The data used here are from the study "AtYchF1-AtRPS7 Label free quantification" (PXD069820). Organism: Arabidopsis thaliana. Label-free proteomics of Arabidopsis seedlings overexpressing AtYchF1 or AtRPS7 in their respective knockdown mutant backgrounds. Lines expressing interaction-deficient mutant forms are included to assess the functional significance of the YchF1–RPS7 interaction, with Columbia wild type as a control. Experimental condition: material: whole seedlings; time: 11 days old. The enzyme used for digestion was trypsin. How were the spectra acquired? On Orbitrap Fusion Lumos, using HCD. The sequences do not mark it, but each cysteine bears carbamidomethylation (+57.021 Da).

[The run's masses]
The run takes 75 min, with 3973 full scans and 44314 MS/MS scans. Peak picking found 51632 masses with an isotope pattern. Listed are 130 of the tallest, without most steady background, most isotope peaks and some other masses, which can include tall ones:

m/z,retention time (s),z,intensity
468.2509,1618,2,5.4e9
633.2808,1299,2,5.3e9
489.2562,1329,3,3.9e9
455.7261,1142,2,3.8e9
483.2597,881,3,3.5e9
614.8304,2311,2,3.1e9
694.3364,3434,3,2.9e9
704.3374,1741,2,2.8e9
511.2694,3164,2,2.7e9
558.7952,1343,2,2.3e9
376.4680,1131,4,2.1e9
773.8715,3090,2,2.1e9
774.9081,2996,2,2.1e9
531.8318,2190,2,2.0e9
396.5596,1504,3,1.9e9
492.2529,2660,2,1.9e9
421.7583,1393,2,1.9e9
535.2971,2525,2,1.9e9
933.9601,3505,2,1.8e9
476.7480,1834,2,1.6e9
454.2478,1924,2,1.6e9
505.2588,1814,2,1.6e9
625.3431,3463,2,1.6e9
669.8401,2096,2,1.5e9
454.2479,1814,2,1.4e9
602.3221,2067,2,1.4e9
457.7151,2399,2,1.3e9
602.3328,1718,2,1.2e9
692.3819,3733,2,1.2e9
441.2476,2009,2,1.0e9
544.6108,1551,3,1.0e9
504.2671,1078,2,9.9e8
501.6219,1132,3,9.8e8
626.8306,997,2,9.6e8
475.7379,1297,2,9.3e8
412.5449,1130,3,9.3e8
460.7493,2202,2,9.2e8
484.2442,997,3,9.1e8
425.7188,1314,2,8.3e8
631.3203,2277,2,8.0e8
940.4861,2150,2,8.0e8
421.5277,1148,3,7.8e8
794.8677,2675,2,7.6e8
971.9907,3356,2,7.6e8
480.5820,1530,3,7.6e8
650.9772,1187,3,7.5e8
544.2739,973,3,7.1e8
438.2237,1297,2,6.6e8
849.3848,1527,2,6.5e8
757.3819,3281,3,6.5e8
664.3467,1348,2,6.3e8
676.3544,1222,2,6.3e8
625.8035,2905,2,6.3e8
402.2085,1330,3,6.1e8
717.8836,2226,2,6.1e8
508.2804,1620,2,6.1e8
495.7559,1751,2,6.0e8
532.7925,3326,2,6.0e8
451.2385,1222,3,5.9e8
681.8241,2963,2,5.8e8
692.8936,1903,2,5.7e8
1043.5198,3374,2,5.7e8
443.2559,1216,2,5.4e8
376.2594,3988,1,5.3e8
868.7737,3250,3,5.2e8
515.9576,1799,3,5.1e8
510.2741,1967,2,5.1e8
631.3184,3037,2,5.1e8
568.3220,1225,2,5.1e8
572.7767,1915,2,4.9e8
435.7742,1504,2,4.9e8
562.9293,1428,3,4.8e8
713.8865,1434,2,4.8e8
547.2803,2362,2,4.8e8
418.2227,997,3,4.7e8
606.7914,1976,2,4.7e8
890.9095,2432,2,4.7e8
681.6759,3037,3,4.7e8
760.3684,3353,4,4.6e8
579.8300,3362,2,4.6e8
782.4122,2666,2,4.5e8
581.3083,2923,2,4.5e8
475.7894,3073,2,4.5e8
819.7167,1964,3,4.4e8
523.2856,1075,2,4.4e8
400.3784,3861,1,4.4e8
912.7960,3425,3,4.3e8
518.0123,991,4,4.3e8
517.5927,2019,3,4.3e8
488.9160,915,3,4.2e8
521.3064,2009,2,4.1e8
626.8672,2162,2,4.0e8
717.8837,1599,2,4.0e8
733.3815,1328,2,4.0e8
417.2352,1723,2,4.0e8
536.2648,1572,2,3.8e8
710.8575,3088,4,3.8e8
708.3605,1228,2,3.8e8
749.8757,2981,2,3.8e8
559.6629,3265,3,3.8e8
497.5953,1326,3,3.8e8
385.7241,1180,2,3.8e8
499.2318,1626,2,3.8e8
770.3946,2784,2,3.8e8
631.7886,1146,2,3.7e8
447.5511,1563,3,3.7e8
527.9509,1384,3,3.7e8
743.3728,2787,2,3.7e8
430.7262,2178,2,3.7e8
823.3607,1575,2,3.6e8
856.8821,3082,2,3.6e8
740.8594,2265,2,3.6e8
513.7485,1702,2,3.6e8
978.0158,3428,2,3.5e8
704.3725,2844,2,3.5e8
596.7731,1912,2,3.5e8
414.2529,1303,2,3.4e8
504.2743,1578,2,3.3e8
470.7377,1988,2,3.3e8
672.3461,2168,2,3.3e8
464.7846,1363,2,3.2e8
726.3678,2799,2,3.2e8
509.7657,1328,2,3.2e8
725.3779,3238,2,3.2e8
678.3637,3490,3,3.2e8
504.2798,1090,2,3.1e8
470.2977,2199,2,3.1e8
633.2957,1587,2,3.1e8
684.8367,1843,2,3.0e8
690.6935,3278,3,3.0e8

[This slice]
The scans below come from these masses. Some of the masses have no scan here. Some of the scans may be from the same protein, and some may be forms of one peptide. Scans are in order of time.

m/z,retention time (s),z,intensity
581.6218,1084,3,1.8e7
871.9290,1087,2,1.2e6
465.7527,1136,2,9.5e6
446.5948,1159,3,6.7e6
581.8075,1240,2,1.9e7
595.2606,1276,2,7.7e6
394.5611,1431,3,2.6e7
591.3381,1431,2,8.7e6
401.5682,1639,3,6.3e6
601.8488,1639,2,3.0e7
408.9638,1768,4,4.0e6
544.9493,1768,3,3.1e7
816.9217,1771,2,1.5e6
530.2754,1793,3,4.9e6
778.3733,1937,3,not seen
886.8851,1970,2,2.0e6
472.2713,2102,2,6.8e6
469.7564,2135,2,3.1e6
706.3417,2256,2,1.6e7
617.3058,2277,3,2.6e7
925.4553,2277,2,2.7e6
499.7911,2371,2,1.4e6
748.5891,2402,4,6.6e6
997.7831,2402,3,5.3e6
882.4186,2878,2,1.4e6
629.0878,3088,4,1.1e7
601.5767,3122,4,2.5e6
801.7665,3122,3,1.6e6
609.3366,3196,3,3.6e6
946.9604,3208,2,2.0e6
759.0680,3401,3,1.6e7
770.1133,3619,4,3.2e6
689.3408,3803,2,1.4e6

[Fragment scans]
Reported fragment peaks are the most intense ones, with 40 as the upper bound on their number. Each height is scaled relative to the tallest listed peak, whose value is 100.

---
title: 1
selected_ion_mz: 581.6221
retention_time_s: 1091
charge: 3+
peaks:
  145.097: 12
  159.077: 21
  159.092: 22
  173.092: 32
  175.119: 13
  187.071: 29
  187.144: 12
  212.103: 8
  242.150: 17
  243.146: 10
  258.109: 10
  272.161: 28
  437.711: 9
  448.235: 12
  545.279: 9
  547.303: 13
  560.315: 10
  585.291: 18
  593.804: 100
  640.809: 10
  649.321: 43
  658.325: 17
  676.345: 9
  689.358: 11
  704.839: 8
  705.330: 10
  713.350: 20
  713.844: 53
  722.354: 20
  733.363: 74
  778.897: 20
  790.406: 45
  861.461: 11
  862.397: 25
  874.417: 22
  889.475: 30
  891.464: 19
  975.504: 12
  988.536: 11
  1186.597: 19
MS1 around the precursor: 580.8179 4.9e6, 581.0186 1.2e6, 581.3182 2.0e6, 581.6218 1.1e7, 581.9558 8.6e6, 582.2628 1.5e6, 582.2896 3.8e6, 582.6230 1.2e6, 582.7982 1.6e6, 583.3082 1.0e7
ID: GEIQEPNNKGEVCIR
Certainty: very strong, 99%
From: Oxalate--CoA ligase (AAE3, Q9SMT7)
Peak assignments: 159.077: a(2) | 175.119: y(1) | 187.071: b(2) | 212.103: internal PN | 242.150: internal IQ | 243.146: internal NK | 258.109: internal QE | 272.161: a(3) | 448.235: y(3) | 545.279: y(9)++ | 547.303: y(4) | 585.291: y(10)-NH3++ | 593.804: y(10)++ | 649.321: y(11)-H2O++ | 658.325: y(11)++ | 676.345: y(5) | 713.350: y(12)-H2O++ | 713.844: y(12)-NH3++ | 722.354: y(12)++ | 733.363: y(6) | 778.897: y(13)++ | 861.461: y(7) | 975.504: y(8) | 1186.597: y(10)
Probable second peptide in the scan: TAVVTEQVTGR (2+), giving 173.092: b(2) | 560.315: y(5) | 689.358: y(6) | 790.406: y(7) | 889.475: y(8) | 988.536: y(9)

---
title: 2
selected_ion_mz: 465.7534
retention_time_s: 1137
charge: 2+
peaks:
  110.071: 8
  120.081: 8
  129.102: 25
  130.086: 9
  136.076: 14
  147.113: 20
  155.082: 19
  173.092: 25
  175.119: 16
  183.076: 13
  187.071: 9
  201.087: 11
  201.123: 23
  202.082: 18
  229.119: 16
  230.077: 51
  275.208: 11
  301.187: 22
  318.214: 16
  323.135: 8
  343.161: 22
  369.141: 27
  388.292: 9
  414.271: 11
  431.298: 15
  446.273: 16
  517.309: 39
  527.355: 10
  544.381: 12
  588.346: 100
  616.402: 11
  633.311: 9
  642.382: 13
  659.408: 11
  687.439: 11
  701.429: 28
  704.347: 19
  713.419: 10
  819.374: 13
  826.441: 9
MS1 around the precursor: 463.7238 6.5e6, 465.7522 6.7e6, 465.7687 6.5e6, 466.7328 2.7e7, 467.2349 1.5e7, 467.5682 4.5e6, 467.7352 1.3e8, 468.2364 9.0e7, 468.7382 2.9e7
ID: NDIAAAVTR
Certainty: moderate, 80%
From: Nuclear transcription factor Y subunit C-9 (NFYC9, Q8L4B2) (or a close relative), if the peptide is right
Peak assignments: 175.119: y(1) | 202.082: a(2) | 230.077: b(2) | 343.161: b(3) | 446.273: y(4) | 517.309: y(5) | 588.346: y(6) | 701.429: y(7)

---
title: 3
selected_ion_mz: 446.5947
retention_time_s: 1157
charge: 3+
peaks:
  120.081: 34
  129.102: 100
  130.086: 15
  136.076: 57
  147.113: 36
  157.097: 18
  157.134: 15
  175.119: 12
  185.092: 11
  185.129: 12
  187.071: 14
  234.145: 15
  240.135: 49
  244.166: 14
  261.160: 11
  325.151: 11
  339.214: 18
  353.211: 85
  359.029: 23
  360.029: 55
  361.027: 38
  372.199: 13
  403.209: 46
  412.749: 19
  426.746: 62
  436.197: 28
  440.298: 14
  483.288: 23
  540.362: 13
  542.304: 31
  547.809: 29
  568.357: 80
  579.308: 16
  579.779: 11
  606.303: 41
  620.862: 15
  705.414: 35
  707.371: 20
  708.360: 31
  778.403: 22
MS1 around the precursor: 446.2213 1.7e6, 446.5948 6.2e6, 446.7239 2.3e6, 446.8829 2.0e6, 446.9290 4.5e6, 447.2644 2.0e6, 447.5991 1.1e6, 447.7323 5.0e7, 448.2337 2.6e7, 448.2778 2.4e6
ID: RIVAQHFLEKP
Certainty: very strong, 99%
From: Oxalate--CoA ligase (AAE3, Q9SMT7)
Peak assignments: 120.081: imm F | 244.166: y(2) | 353.211: b(6)++ | 426.746: b(7)++ | 440.298: b(4) | 483.288: b(8)++ | 540.362: a(5) | 547.809: b(9)++ | 568.357: b(5) | 705.414: b(6)

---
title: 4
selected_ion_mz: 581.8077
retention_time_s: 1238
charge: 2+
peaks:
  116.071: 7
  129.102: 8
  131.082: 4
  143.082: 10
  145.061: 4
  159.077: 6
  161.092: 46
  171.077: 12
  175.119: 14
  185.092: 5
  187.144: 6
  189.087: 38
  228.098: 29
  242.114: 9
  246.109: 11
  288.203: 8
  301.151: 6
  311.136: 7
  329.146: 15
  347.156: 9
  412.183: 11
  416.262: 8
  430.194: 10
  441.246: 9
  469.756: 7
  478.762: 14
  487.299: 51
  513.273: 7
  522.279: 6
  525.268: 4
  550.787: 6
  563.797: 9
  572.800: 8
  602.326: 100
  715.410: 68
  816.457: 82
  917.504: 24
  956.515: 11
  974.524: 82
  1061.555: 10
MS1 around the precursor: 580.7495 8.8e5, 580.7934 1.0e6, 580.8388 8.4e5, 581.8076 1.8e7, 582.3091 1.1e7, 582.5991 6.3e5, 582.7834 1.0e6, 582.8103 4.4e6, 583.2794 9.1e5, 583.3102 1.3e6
ID: TSGTTIDAQLR
Certainty: very strong, 99%
From: Formate dehydrogenase, chloroplastic/mitochondrial (FDH1, Q9S7E4)
Peak assignments: 131.082: internal GT-CO | 145.061: internal SG | 159.077: internal GT | 161.092: a(2) | 171.077: b(2)-H2O | 175.119: y(1) | 189.087: b(2) | 228.098: b(3)-H2O | 246.109: b(3) | 288.203: y(2) | 329.146: b(4)-H2O | 347.156: b(4) | 416.262: y(3) | 430.194: b(5)-H2O | 478.762: y(9)-H2O++ | 487.299: y(4) | 522.279: y(10)-H2O++ | 572.800: parent-H2O++ | 602.326: y(5) | 715.410: y(6) | 816.457: y(7) | 917.504: y(8) | 956.515: y(9)-H2O | 974.524: y(9) | 1061.555: y(10)

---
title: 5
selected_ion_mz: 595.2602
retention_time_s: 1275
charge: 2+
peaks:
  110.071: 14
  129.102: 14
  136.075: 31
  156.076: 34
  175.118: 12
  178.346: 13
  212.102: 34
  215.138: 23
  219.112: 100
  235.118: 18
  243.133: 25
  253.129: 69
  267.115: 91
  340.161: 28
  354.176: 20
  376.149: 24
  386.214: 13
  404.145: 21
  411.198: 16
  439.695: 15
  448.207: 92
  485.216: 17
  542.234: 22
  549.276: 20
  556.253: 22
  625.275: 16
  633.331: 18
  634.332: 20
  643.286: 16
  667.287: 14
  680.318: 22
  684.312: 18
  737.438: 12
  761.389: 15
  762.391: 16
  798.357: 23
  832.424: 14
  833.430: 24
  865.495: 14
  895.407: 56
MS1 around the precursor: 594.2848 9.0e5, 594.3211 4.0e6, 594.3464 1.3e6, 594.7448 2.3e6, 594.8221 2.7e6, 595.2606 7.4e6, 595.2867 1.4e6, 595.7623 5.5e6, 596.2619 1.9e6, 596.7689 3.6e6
ID: YMPNQAMTPH
Certainty: very strong, 99%
From: Formate dehydrogenase, chloroplastic/mitochondrial (FDH1, Q9S7E4)
Peak assignments: 110.071: imm H | 136.075: imm Y | 156.076: y(1) | 212.102: internal PN | 235.118: y(2)-H2O | 253.129: y(2) | 267.115: a(2) | 340.161: internal PNQ | 354.176: y(3) | 411.198: internal PNQA | 439.695: y(8)-NH3++ | 448.207: y(8)++ | 485.216: y(4) | 542.234: internal PNQAM | 556.253: y(5) | 643.286: internal PNQAMT | 667.287: y(6)-NH3 | 684.312: y(6) | 798.357: y(7) | 895.407: y(8)

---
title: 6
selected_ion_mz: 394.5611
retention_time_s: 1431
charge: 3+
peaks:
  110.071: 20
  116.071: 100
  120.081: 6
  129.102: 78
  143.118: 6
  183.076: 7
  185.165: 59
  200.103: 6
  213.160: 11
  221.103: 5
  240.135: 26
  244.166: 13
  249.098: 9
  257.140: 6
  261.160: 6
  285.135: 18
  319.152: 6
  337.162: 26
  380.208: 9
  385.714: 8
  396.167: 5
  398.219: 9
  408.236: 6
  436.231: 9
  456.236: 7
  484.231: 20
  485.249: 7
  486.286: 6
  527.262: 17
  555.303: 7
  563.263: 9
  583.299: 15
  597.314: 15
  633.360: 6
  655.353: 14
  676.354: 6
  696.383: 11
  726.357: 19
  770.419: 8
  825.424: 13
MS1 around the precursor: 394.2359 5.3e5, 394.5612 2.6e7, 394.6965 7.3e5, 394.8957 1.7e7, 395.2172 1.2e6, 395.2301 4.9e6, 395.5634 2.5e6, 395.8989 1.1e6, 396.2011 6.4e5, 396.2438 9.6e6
ID: IVAQHFLEKP
Certainty: very strong, 99%
From: Oxalate--CoA ligase (AAE3, Q9SMT7)
Peak assignments: 110.071: imm H | 116.071: y(1) | 120.081: imm F | 185.165: a(2) | 213.160: b(2) | 244.166: y(2) | 337.162: internal AQH | 385.714: y(6)++ | 398.219: internal HFL | 436.231: internal VAQH | 484.231: internal AQHF | 527.262: internal HFLE | 633.360: y(5) | 696.383: b(6) | 770.419: y(6)

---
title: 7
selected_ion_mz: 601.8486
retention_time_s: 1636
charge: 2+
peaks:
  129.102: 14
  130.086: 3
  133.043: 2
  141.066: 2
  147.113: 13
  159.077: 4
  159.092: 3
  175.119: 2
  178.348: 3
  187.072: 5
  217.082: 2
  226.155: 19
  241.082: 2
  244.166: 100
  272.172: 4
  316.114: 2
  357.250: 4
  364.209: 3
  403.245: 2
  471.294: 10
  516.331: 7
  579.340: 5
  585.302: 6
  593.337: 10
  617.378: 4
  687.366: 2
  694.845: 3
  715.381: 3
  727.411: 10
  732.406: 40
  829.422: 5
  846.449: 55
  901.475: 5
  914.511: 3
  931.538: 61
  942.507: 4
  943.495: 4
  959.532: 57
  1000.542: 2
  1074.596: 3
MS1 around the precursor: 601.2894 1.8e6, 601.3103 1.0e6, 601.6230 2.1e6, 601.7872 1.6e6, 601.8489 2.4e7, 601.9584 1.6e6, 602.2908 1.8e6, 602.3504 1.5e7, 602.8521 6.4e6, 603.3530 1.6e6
ID: RVFITDNLPK
Certainty: very strong, 99%
From: Oxalate--CoA ligase (AAE3, Q9SMT7)
Peak assignments: 129.102: y(1)-H2O | 130.086: y(1)-NH3 | 147.113: y(1) | 217.082: internal TD | 226.155: y(2)-H2O | 244.166: y(2) | 357.250: y(3) | 403.245: b(3) | 471.294: y(4) | 516.331: b(4) | 593.337: parent-NH3++ | 617.378: b(5) | 687.366: y(6) | 715.381: b(6)-NH3 | 732.406: b(6) | 829.422: b(7)-NH3 | 846.449: b(7) | 931.538: a(8) | 942.507: b(8)-NH3 | 959.532: b(8)

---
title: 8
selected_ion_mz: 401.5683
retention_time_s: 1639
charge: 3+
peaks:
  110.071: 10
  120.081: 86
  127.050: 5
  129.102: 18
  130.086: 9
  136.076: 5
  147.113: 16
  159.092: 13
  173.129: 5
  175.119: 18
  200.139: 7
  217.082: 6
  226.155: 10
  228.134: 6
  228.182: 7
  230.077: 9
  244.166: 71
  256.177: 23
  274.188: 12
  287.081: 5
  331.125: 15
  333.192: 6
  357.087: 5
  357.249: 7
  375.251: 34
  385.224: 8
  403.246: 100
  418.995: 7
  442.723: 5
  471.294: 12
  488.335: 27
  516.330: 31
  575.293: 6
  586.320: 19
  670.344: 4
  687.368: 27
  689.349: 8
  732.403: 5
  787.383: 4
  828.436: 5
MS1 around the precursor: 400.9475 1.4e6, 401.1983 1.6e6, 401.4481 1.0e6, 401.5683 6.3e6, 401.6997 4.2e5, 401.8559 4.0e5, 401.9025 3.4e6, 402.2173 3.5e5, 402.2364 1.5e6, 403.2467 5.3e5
The same neutral mass as scan 7, at another charge and at about the same time. Recurring here: scan 7's b(3), b(4), b(6), y(1), y(2), y(3), y(4) and y(6).
ID: RVFITDNLPK
Certainty: very strong, 99%
From: Oxalate--CoA ligase (AAE3, Q9SMT7)
Peak assignments: 120.081: b(2)-NH3++ | 129.102: y(1)-H2O | 130.086: y(1)-NH3 | 147.113: y(1) | 200.139: internal NL-CO | 217.082: internal TD | 226.155: y(2)-H2O | 228.134: internal NL | 228.182: a(2) | 230.077: internal DN | 244.166: y(2) | 256.177: b(2) | 331.125: internal TDN | 357.249: y(3) | 375.251: a(3) | 403.246: b(3) | 471.294: y(4) | 488.335: a(4) | 516.330: b(4) | 586.320: y(5) | 670.344: y(6)-NH3 | 687.368: y(6) | 732.403: b(6) | 828.436: b(7)-H2O

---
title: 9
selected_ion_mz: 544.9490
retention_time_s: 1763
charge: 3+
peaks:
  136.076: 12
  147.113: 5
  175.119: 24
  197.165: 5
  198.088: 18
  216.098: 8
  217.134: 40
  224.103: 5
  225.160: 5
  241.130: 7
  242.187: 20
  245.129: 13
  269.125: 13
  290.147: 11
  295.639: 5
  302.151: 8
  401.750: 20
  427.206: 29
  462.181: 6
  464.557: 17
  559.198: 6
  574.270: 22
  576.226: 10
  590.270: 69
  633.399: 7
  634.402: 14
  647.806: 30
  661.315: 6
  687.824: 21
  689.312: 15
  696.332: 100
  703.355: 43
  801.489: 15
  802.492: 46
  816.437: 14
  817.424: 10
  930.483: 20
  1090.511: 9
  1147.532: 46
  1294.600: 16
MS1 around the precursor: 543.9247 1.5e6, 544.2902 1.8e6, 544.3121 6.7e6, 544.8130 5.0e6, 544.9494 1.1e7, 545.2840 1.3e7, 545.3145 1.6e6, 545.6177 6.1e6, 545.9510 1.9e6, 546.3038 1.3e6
ID: LKPFGCNLLYHDR
Certainty: very strong, 99%
From: Formate dehydrogenase, chloroplastic/mitochondrial (FDH1, Q9S7E4)
Peak assignments: 136.076: imm Y | 175.119: y(1) | 217.134: internal PF-CO | 225.160: b(2)-NH3 | 242.187: b(2) | 245.129: internal PF | 290.147: y(2) | 295.639: y(4)++ | 302.151: internal PFG | 427.206: y(3) | 462.181: internal PFGC | 464.557: y(11)+++ | 574.270: y(9)++ | 576.226: internal PFGCN | 590.270: y(4) | 647.806: y(10)++ | 687.824: y(11)-NH3++ | 689.312: internal PFGCNL | 696.332: y(11)++ | 703.355: b(6) | 816.437: y(6) | 930.483: b(8) | 1090.511: y(8) | 1147.532: y(9) | 1294.600: y(10)

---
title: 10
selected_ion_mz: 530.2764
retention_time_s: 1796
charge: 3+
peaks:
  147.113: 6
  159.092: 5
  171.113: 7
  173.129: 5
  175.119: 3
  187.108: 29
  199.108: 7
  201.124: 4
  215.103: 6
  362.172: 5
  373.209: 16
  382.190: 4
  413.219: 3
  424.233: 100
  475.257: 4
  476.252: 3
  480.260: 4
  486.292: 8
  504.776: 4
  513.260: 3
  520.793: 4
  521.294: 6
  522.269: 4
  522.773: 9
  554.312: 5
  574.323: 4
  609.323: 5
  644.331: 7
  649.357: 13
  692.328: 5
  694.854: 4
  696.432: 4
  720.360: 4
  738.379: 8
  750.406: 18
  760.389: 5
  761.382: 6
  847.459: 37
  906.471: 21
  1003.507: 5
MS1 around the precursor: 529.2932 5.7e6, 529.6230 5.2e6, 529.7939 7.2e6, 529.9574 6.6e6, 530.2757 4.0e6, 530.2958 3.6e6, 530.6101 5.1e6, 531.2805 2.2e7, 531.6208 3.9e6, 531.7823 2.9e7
ID: ISTPFHPAYVTAER
Certainty: very strong, 99%
From: Formate dehydrogenase, chloroplastic/mitochondrial (FDH1, Q9S7E4)
Peak assignments: 173.129: a(2) | 175.119: y(1) | 201.124: b(2) | 476.252: y(4) | 513.260: y(9)-H2O++ | 522.269: y(9)++ | 644.331: y(11)++ | 694.854: y(12)++ | 738.379: y(6) | 906.471: y(8)

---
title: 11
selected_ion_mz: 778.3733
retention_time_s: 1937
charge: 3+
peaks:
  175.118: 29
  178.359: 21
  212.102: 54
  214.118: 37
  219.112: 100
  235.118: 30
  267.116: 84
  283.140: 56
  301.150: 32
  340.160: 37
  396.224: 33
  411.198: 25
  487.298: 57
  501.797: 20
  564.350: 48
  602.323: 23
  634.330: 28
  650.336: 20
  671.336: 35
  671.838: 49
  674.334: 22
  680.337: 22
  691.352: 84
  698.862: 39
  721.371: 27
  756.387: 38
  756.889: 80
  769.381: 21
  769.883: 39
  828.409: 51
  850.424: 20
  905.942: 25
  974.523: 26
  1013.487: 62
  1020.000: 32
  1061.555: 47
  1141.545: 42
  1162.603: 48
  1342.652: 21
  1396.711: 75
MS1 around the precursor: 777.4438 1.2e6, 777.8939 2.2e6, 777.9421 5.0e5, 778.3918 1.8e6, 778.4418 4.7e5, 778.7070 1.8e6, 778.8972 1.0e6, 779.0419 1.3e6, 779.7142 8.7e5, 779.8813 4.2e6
Compared with scan 4, the neutral mass is about 1170.50 Da heavier. Recurring here: scan 4's y(1), y(4), y(5), y(9) and y(10).
ID: YMPNQAMTPHTSGTTIDAQLR
Certainty: very strong, 99%
From: Formate dehydrogenase, chloroplastic/mitochondrial (FDH1, Q9S7E4)
Peak assignments: 175.118: y(1) | 267.116: a(2) | 340.160: internal PNQ | 411.198: internal PNQA | 487.298: y(4) | 602.323: y(5) | 650.336: y(12)++ | 680.337: y(19)+++ | 698.862: y(13)++ | 850.424: y(16)++ | 905.942: y(17)-NH3++ | 974.523: y(9) | 1020.000: y(19)++ | 1061.555: y(10) | 1162.603: y(11) | 1396.711: y(13)

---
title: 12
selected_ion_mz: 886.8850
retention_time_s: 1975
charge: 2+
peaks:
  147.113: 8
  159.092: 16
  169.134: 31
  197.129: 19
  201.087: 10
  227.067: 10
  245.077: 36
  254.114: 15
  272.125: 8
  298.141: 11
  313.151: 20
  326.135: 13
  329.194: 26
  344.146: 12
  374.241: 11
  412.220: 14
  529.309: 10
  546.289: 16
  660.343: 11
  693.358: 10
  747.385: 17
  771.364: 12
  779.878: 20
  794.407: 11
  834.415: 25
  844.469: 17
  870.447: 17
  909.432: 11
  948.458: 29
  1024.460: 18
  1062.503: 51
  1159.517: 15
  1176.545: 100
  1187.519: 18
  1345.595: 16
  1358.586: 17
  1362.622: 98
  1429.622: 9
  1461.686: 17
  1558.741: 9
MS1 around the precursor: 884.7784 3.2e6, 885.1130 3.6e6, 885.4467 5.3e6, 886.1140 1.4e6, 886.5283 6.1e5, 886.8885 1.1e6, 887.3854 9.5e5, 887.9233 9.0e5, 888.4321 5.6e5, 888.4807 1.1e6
ID: EDVAGNYDDTFGDVQK
Certainty: very strong, 99%
From: hypothetical protein (AT9943_LOCUS19608, A0A7G2F8W7)
Peak assignments: 147.113: y(1) | 227.067: b(2)-H2O | 245.077: b(2) | 272.125: internal GDV | 326.135: b(3)-H2O | 344.146: b(3) | 374.241: y(3) | 546.289: y(5) | 693.358: y(6) | 794.407: y(7) | 909.432: y(8) | 1024.460: y(9) | 1187.519: y(10) | 1358.586: y(12) | 1429.622: y(13)

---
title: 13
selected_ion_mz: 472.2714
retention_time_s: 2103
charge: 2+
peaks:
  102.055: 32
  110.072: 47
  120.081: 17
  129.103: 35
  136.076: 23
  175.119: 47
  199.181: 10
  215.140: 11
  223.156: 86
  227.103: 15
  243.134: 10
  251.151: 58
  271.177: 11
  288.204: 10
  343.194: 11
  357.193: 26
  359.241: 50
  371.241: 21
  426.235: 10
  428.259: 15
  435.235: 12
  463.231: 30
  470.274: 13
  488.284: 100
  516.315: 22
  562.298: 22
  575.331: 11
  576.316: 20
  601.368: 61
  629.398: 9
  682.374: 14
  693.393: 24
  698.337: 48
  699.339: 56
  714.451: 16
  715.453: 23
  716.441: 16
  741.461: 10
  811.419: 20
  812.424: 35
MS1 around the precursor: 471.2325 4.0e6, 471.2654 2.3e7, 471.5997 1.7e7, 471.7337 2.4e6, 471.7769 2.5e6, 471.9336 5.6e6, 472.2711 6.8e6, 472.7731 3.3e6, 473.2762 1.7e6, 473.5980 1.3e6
ID: HIPDLHVL
Certainty: strong, 95%
From: Formate dehydrogenase, chloroplastic/mitochondrial (FDH1, Q9S7E4)
Peak assignments: 110.072: imm H | 223.156: a(2) | 251.151: b(2) | 357.193: b(6)++ | 435.235: a(4) | 463.231: b(4) | 562.298: internal PDLHV | 576.316: b(5) | 693.393: y(6)

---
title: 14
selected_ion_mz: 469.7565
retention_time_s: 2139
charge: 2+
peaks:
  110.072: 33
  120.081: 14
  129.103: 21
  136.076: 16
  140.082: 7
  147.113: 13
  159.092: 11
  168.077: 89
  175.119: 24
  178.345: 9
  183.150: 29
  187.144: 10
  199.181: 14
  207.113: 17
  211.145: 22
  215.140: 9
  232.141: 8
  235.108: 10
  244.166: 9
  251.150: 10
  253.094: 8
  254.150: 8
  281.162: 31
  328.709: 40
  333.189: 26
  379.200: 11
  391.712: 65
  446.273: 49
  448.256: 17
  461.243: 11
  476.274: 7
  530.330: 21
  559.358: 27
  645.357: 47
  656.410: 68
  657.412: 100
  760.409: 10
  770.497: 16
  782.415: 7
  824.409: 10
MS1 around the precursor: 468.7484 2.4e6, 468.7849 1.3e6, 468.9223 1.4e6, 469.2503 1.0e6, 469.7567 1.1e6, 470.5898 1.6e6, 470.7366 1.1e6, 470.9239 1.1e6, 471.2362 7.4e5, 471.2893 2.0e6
ID: [+43.0058]-LHDLIER
Certainty: strong, 85%
From: Oxalate--CoA ligase (AAE3, Q9SMT7)
Peak assignments: 110.072: imm H | 129.103: a(1) | 175.119: y(1) | 391.712: y(6)++ | 461.243: parent-NH3++ | 530.330: y(4) | 645.357: y(5) | 782.415: y(6)

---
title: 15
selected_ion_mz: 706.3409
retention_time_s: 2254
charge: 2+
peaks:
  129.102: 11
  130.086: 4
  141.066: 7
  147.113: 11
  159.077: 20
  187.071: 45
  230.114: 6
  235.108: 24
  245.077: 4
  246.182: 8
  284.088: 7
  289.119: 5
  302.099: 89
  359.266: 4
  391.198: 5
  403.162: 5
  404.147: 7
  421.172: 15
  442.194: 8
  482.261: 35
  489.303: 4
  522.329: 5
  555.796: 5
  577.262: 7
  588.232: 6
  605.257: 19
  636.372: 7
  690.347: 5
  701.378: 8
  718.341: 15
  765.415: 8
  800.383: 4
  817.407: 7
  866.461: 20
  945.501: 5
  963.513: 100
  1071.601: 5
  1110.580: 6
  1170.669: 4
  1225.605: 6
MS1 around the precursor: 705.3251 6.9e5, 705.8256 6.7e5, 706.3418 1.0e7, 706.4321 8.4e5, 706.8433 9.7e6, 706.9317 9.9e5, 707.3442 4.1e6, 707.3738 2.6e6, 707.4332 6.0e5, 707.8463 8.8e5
ID: GEDFPTENYIVK
Certainty: very strong, 99%
From: Formate dehydrogenase, chloroplastic/mitochondrial (FDH1, Q9S7E4)
Peak assignments: 129.102: y(1)-H2O | 130.086: y(1)-NH3 | 147.113: y(1) | 159.077: a(2) | 187.071: b(2) | 245.077: internal ED | 246.182: y(2) | 284.088: b(3)-H2O | 302.099: b(3) | 359.266: y(3) | 391.198: internal NYI | 442.194: internal PTEN | 482.261: y(8)++ | 522.329: y(4) | 555.796: y(9)++ | 605.257: internal PTENY | 636.372: y(5) | 718.341: internal PTENYI | 765.415: y(6) | 866.461: y(7) | 945.501: y(8)-H2O | 963.513: y(8) | 1110.580: y(9) | 1225.605: y(10)

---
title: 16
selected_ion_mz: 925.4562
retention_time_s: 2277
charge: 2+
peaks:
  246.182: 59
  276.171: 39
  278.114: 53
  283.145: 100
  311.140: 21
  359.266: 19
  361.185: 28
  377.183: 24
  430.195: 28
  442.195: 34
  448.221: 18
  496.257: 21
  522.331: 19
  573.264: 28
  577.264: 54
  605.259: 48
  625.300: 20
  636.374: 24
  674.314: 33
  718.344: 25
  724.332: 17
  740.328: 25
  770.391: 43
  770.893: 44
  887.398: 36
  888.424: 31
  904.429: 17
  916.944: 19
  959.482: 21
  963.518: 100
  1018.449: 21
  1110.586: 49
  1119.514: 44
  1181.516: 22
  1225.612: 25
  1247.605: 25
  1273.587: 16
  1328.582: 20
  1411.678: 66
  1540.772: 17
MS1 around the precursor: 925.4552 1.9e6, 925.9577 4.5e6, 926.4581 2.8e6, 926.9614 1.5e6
Relative to scan 15, this peptide measures about 438.23 Da heavier. The peaks in common include scan 15's y(2), y(3), y(4), y(5), y(8), y(9) and y(10). Shifted by that mass: scan 15's b(2) to 625.300 (b(5) here), b(3) to 740.328 (b(6) here).
ID: YFKGEDFPTENYIVK
Certainty: very strong, 99%
From: Formate dehydrogenase, chloroplastic/mitochondrial (FDH1, Q9S7E4)
Peak assignments: 246.182: y(2) | 276.171: internal FK | 278.114: internal NY | 283.145: a(2) | 311.140: b(2) | 359.266: y(3) | 430.195: internal KGED | 442.195: internal PTEN | 496.257: b(4) | 522.331: y(4) | 605.259: internal PTENY | 625.300: b(5) | 636.374: y(5) | 718.344: internal PTENYI | 740.328: b(6) | 770.391: y(13)++ | 770.893: y(13)++ isotope | 887.398: b(7) | 916.944: parent-NH3++ | 963.518: y(8) | 1110.586: y(9) | 1225.612: y(10) | 1328.582: b(11) | 1411.678: y(12)

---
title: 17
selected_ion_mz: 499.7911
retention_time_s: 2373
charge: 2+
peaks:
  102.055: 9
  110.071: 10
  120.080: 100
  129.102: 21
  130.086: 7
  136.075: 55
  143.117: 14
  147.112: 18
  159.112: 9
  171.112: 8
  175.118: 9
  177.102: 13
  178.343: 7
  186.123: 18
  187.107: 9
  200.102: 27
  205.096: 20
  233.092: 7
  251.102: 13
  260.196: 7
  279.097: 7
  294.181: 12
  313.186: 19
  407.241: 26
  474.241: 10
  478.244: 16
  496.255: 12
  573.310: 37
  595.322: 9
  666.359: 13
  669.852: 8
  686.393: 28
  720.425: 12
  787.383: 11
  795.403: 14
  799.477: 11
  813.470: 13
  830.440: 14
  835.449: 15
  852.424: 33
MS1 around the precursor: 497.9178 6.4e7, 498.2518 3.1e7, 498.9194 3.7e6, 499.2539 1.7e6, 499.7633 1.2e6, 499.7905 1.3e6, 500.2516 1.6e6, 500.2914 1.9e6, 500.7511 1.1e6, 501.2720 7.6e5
ID: [+43.0058]-GVLIVNNAR
Certainty: strong, 85%
From: Formate dehydrogenase, chloroplastic/mitochondrial (FDH1, Q9S7E4)
Peak assignments: 175.118: y(1) | 200.102: b(2) | 313.186: b(3) | 474.241: y(4) | 573.310: y(5) | 686.393: y(6) | 799.477: y(7)

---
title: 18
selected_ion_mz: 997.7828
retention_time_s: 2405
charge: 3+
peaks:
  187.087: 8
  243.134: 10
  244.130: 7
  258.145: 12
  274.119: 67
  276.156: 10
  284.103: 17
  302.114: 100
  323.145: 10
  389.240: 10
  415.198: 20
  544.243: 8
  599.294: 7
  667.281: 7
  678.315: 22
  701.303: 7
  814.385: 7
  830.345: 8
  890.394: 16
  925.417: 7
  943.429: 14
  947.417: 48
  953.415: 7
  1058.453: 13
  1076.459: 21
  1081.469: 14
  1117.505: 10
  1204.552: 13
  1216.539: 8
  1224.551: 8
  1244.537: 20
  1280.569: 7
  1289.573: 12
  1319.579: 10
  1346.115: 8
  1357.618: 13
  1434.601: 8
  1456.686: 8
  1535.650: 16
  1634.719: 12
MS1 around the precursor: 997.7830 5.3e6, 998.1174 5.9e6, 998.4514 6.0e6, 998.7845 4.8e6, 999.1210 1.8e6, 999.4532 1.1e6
ID: DWLESQGHQYIVTDDKEGPDCELEK
Certainty: very strong, 99%
From: Formate dehydrogenase, chloroplastic/mitochondrial (FDH1, Q9S7E4)
Peak assignments: 243.134: internal LE | 244.130: internal DK | 258.145: y(2)-H2O | 274.119: a(2) | 276.156: y(2) | 284.103: b(2)-H2O | 302.114: b(2) | 323.145: internal QGH | 389.240: y(3) | 415.198: b(3) | 544.243: b(4) | 678.315: y(5) | 890.394: y(7) | 925.417: a(8) | 947.417: y(8) | 953.415: b(8) | 1058.453: y(9)-H2O | 1076.459: y(9) | 1081.469: b(9) | 1204.552: y(10) | 1216.539: a(10) | 1224.551: y(21)++ | 1244.537: b(10) | 1280.569: y(22)-NH3++ | 1319.579: y(11) | 1357.618: b(11) | 1434.601: y(12) | 1456.686: b(12) | 1535.650: y(13) | 1634.719: y(14)

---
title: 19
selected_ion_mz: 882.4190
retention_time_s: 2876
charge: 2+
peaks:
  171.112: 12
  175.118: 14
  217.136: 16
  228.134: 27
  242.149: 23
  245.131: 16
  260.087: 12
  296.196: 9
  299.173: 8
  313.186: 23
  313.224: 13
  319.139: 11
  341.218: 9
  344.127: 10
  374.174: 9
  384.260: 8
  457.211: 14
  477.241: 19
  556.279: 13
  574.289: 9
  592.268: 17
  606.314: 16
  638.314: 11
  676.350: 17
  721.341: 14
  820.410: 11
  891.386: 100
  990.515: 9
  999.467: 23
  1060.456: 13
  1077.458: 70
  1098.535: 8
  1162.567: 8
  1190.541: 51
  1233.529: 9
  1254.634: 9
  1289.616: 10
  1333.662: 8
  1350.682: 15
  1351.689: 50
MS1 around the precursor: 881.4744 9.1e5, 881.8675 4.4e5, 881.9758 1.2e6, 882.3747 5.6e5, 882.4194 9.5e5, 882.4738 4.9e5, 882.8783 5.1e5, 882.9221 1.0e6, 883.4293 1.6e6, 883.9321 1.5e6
ID: LMETVIWPSDDTNSR
Certainty: very strong, 99%
From: hypothetical protein (AT9943_LOCUS19608, A0A7G2F8W7)
Peak assignments: 175.118: y(1) | 217.136: a(2) | 245.131: b(2) | 374.174: b(3) | 457.211: b(4)-H2O | 477.241: y(4) | 556.279: b(5)-H2O | 574.289: b(5) | 592.268: y(5) | 891.386: y(8) | 1077.458: y(9) | 1190.541: y(10) | 1289.616: y(11)

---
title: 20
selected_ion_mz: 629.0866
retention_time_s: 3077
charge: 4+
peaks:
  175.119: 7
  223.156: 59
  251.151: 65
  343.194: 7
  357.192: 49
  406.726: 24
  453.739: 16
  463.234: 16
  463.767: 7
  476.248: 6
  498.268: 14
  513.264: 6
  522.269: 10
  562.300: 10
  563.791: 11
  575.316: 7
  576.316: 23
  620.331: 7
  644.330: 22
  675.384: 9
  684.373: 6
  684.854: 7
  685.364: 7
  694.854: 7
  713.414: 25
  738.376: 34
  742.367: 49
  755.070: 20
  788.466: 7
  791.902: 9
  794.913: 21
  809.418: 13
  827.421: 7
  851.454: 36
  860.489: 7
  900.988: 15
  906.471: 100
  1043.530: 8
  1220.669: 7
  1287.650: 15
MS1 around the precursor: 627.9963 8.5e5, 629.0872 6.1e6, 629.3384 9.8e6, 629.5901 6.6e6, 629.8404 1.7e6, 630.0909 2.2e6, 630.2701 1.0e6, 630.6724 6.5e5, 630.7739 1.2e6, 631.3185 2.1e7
Against scan 10, this peptide measures about 924.51 Da heavier. Shared peaks include scan 10's y(1), y(4), y(6), y(8), y(9)++, y(11)++ and y(12)++.
ID: HIPDLHVLISTPFHPAYVTAER
Certainty: very strong, 99%
From: Formate dehydrogenase, chloroplastic/mitochondrial (FDH1, Q9S7E4)
Peak assignments: 175.119: y(1) | 223.156: a(2) | 251.151: b(2) | 357.192: b(6)++ | 406.726: b(7)++ | 453.739: y(8)++ | 463.234: b(4) | 476.248: y(4) | 513.264: y(9)-H2O++ | 522.269: y(9)++ | 562.300: internal PDLHV | 575.316: y(5) | 576.316: b(5) | 644.330: y(11)++ | 675.384: internal PDLHVL | 684.373: y(18)+++ | 694.854: y(12)++ | 738.376: y(6) | 755.070: y(20)+++ | 794.913: y(14)++ | 809.418: y(7) | 851.454: y(15)++ | 900.988: y(16)++ | 906.471: y(8) | 1043.530: y(9) | 1287.650: y(11)

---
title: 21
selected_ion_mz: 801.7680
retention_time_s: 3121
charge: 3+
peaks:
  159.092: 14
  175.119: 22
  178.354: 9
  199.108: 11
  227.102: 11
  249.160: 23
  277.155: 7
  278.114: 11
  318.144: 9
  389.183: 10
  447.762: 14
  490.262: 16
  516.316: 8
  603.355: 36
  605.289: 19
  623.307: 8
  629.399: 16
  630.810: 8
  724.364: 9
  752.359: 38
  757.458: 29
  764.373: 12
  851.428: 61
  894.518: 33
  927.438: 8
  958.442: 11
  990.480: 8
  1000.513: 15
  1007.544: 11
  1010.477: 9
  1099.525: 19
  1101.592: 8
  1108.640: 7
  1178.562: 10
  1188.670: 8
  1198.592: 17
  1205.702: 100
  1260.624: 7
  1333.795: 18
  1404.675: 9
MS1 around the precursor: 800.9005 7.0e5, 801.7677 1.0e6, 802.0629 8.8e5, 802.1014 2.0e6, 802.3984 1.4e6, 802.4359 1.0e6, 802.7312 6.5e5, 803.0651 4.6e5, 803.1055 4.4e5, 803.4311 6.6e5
ID: KYNATWYTAVPTIHQIILDR
Certainty: very strong, 99%
From: Oxalate--CoA ligase (AAE3, Q9SMT7)
Peak assignments: 159.092: imm W | 175.119: y(1) | 199.108: internal PT | 278.114: internal YN | 389.183: b(3)-NH3 | 447.762: y(7)++ | 516.316: y(4) | 603.355: y(10)++ | 629.399: y(5) | 757.458: y(6) | 764.373: b(6) | 894.518: y(7) | 927.438: b(7) | 1010.477: b(8)-H2O | 1099.525: b(9) | 1108.640: y(9) | 1188.670: y(10)-NH3 | 1198.592: b(10) | 1205.702: y(10)

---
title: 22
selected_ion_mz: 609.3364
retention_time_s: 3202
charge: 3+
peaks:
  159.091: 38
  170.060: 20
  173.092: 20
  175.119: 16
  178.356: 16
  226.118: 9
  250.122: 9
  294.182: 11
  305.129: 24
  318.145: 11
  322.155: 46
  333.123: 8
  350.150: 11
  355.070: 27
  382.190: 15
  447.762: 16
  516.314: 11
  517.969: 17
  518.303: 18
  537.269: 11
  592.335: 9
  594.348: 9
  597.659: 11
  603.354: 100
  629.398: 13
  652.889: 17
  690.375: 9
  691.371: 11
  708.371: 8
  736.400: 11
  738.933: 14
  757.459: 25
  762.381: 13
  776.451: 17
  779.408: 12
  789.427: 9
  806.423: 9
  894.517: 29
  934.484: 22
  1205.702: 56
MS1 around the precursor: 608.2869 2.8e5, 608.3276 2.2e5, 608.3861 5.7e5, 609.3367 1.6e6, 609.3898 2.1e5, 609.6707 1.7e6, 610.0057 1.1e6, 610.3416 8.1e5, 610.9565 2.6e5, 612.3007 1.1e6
Against scan 21, this peptide measures about 577.29 Da lighter. Shared peaks include scan 21's y(1), y(4), y(5), y(6), y(7), y(7)++, y(10) and y(10)++. Moved by the same mass: that scan's b(7) to 350.150 (b(2) here).
ID: WYTAVPTIHQIILDR
Certainty: very strong, 99%
From: Oxalate--CoA ligase (AAE3, Q9SMT7)
Peak assignments: 159.091: imm W | 173.092: internal TA | 175.119: y(1) | 322.155: a(2) | 350.150: b(2) | 447.762: y(7)++ | 516.314: y(4) | 594.348: y(10)-H2O++ | 603.354: y(10)++ | 629.398: y(5) | 652.889: y(11)++ | 738.933: y(13)++ | 757.459: y(6) | 894.517: y(7) | 1205.702: y(10)

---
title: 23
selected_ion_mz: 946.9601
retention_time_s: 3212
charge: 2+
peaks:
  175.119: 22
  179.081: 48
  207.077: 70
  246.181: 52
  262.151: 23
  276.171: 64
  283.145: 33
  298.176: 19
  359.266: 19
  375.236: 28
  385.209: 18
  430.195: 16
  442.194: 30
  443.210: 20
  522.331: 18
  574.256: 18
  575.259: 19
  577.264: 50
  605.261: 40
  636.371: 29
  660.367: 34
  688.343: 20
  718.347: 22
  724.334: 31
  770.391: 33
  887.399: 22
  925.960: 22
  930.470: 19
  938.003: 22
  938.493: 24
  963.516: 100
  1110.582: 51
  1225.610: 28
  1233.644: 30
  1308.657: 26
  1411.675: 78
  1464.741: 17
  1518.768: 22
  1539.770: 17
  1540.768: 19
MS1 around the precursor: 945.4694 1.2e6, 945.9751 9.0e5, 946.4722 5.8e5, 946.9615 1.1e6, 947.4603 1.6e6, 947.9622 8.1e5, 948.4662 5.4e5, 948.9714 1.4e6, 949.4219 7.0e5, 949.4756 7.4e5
Relative to scan 16, the neutral mass is about 43.01 Da heavier. The peaks in common include scan 16's y(3), y(4), y(5), y(8), y(9), y(10), y(12) and y(13)++.
ID: [+43.0058]-YFKGEDFPTENYIVK
Certainty: strong, 85%
From: Formate dehydrogenase, chloroplastic/mitochondrial (FDH1, Q9S7E4)
Peak assignments: 179.081: a(1) | 207.077: b(1) | 246.181: y(2) | 276.171: internal FK | 359.266: y(3) | 430.195: internal KGED | 442.194: internal PTEN | 522.331: y(4) | 605.261: internal PTENY | 636.371: y(5) | 770.391: y(13)++ | 963.516: y(8) | 1110.582: y(9) | 1225.610: y(10) | 1411.675: y(12) | 1539.770: y(13) | 1540.768: y(13) isotope

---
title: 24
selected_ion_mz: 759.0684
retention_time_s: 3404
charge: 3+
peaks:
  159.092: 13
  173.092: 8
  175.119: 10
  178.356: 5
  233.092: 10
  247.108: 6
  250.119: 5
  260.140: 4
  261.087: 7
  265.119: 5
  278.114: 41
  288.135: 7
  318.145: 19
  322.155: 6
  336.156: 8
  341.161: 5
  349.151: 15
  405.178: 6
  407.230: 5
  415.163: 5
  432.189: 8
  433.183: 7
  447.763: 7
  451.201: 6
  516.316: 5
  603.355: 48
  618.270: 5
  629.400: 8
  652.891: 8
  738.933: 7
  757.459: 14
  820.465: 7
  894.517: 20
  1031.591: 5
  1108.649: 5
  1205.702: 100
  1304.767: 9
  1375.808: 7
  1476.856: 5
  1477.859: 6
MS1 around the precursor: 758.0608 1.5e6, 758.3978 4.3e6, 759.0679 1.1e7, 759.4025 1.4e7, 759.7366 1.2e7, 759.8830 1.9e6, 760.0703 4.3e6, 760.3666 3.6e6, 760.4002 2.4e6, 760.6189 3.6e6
Compared with scan 21, this peptide measures about 128.10 Da lighter. The peaks in common include that scan's y(4), y(5), y(6), y(7), y(7)++, y(9), y(10) and y(10)++.
ID: YNATWYTAVPTIHQIILDR
Certainty: very strong, 99%
From: Oxalate--CoA ligase (AAE3, Q9SMT7)
Peak assignments: 159.092: imm W | 173.092: internal AT | 175.119: y(1) | 247.108: internal YT-H2O | 250.119: a(2) | 260.140: internal TW-CO | 261.087: b(2)-NH3 | 265.119: internal YT | 278.114: b(2) | 288.135: internal TW | 318.145: internal YTA-H2O | 336.156: internal YTA | 349.151: b(3) | 432.189: b(4)-H2O | 447.763: y(7)++ | 451.201: internal TWY | 516.316: y(4) | 603.355: y(10)++ | 618.270: b(5)-H2O | 629.400: y(5) | 652.891: y(11)++ | 738.933: y(13)++ | 757.459: y(6) | 820.465: y(14)++ | 894.517: y(7) | 1108.649: y(9) | 1205.702: y(10) | 1304.767: y(11) | 1375.808: y(12) | 1476.856: y(13) | 1477.859: y(13) isotope

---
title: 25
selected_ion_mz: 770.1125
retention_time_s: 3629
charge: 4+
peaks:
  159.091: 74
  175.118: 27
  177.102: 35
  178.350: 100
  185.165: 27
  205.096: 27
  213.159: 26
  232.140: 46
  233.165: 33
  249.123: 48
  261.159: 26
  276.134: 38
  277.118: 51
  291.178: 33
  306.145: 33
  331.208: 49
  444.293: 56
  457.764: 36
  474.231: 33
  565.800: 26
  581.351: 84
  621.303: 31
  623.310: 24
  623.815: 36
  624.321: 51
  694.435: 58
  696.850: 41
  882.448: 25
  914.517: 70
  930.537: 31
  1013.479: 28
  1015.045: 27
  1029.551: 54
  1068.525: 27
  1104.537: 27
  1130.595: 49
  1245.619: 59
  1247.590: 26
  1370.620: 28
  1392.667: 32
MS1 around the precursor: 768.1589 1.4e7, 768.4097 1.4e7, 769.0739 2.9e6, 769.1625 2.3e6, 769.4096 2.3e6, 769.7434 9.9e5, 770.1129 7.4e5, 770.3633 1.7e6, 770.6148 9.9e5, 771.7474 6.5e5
ID: AGFEFGWFHTGDIGYFDTDGYLHLVGR
Certainty: very strong, 99%
From: Oxalate--CoA ligase (AAE3, Q9SMT7)
Peak assignments: 159.091: imm W | 175.118: y(1) | 177.102: internal GF-CO | 185.165: internal LV-CO | 205.096: internal GF | 213.159: internal LV | 232.140: y(2) | 249.123: internal FE-CO | 276.134: b(3) | 277.118: internal FE | 291.178: y(5)++ | 331.208: y(3) | 444.293: y(4) | 457.764: y(8)++ | 565.800: y(10)++ | 581.351: y(5) | 623.310: y(11)++ | 623.815: y(11)++ isotope | 624.321: y(11)++ 2nd isotope | 694.435: y(6) | 696.850: y(12)++ | 914.517: y(8) | 1029.551: y(9) | 1130.595: y(10) | 1245.619: y(11)

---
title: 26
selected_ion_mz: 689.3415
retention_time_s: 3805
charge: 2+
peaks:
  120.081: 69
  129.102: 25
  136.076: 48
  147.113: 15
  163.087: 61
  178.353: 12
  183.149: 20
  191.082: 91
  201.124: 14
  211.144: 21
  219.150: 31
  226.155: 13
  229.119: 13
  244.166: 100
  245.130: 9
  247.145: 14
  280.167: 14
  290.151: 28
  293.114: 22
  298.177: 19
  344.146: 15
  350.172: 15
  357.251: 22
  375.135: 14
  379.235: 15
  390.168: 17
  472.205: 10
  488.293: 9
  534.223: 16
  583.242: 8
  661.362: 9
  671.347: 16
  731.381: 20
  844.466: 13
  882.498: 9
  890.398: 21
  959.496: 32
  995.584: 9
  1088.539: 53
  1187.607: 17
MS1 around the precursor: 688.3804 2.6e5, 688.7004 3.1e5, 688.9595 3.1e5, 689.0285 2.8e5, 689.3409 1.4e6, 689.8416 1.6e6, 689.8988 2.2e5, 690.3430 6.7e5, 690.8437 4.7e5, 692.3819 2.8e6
ID: [+43.0058]-FVEDLNEMLPK
Certainty: strong, 90%
From: Formate dehydrogenase, chloroplastic/mitochondrial (FDH1, Q9S7E4)
Peak assignments: 120.081: imm F | 129.102: y(1)-H2O | 147.113: y(1) | 163.087: a(1) | 183.149: internal LP-CO | 191.082: b(1) | 201.124: internal VE-CO | 211.144: internal LP | 226.155: y(2)-H2O | 229.119: internal VE | 244.166: y(2) | 290.151: b(2) | 344.146: internal VED | 357.251: y(3) | 375.135: internal NEM | 472.205: internal EDLN | 488.293: y(4) | 534.223: b(4) | 731.381: y(6) | 844.466: y(7) | 890.398: b(7) | 959.496: y(8) | 1088.539: y(9) | 1187.607: y(10)

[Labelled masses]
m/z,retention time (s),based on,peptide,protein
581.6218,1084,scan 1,GEIQEPNNKGEVCIR,AAE3
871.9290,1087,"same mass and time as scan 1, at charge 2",GEIQEPNNKGEVCIR,AAE3
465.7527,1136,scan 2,NDIAAAVTR (uncertain),"NFYC9 (or a close relative), if the peptide is right"
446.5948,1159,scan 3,RIVAQHFLEKP,AAE3
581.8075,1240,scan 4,TSGTTIDAQLR,FDH1
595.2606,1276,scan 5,YMPNQAMTPH,FDH1
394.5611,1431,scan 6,IVAQHFLEKP,AAE3
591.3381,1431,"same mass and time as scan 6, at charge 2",IVAQHFLEKP,AAE3
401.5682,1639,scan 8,RVFITDNLPK,AAE3
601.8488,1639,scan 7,RVFITDNLPK,AAE3
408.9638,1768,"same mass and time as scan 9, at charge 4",LKPFGCNLLYHDR,FDH1
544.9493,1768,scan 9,LKPFGCNLLYHDR,FDH1
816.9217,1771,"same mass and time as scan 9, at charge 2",LKPFGCNLLYHDR,FDH1
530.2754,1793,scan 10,ISTPFHPAYVTAER,FDH1
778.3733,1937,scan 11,YMPNQAMTPHTSGTTIDAQLR,FDH1
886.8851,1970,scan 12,EDVAGNYDDTFGDVQK,hypothetical protein (A0A7G2F8W7)
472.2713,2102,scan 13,HIPDLHVL,FDH1
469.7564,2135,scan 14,[+43.0058]-LHDLIER,AAE3
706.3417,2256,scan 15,GEDFPTENYIVK,FDH1
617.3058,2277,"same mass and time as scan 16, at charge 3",YFKGEDFPTENYIVK,FDH1
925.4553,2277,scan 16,YFKGEDFPTENYIVK,FDH1
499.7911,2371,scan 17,[+43.0058]-GVLIVNNAR,FDH1
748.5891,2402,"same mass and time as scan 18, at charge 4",DWLESQGHQYIVTDDKEGPDCELEK,FDH1
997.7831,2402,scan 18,DWLESQGHQYIVTDDKEGPDCELEK,FDH1
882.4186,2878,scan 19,LMETVIWPSDDTNSR,hypothetical protein (A0A7G2F8W7)
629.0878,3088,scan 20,HIPDLHVLISTPFHPAYVTAER,FDH1
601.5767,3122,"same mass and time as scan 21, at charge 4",KYNATWYTAVPTIHQIILDR,AAE3
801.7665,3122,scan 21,KYNATWYTAVPTIHQIILDR,AAE3
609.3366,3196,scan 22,WYTAVPTIHQIILDR,AAE3
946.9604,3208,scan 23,[+43.0058]-YFKGEDFPTENYIVK,FDH1
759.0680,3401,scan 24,YNATWYTAVPTIHQIILDR,AAE3
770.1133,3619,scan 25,AGFEFGWFHTGDIGYFDTDGYLHLVGR,AAE3
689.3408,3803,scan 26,[+43.0058]-FVEDLNEMLPK,FDH1

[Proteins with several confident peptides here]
- Scans 1, 3, 6, 7, 8, 14, 21, 22, 24 and 25: 9 peptides of Oxalate--CoA ligase (AAE3, Q9SMT7). These scans cover residues 36-42, 251-270, 352-366, 383-409, 486-495 and 504-514 of its 514 residues.
- Scans 4, 5, 9, 10, 11, 13, 15, 16, 17, 18, 20, 23 and 26: 12 peptides of Formate dehydrogenase, chloroplastic/mitochondrial (FDH1, Q9S7E4). These scans cover residues 67-113, 216-228, 243-253, 282-290, 329-349 and 361-375 of its 384 residues.
- Scans 12 and 19: 2 peptides of hypothetical protein (AT9943_LOCUS19608, A0A7G2F8W7). These scans cover residues 278-293 and 388-402 of its 810 residues.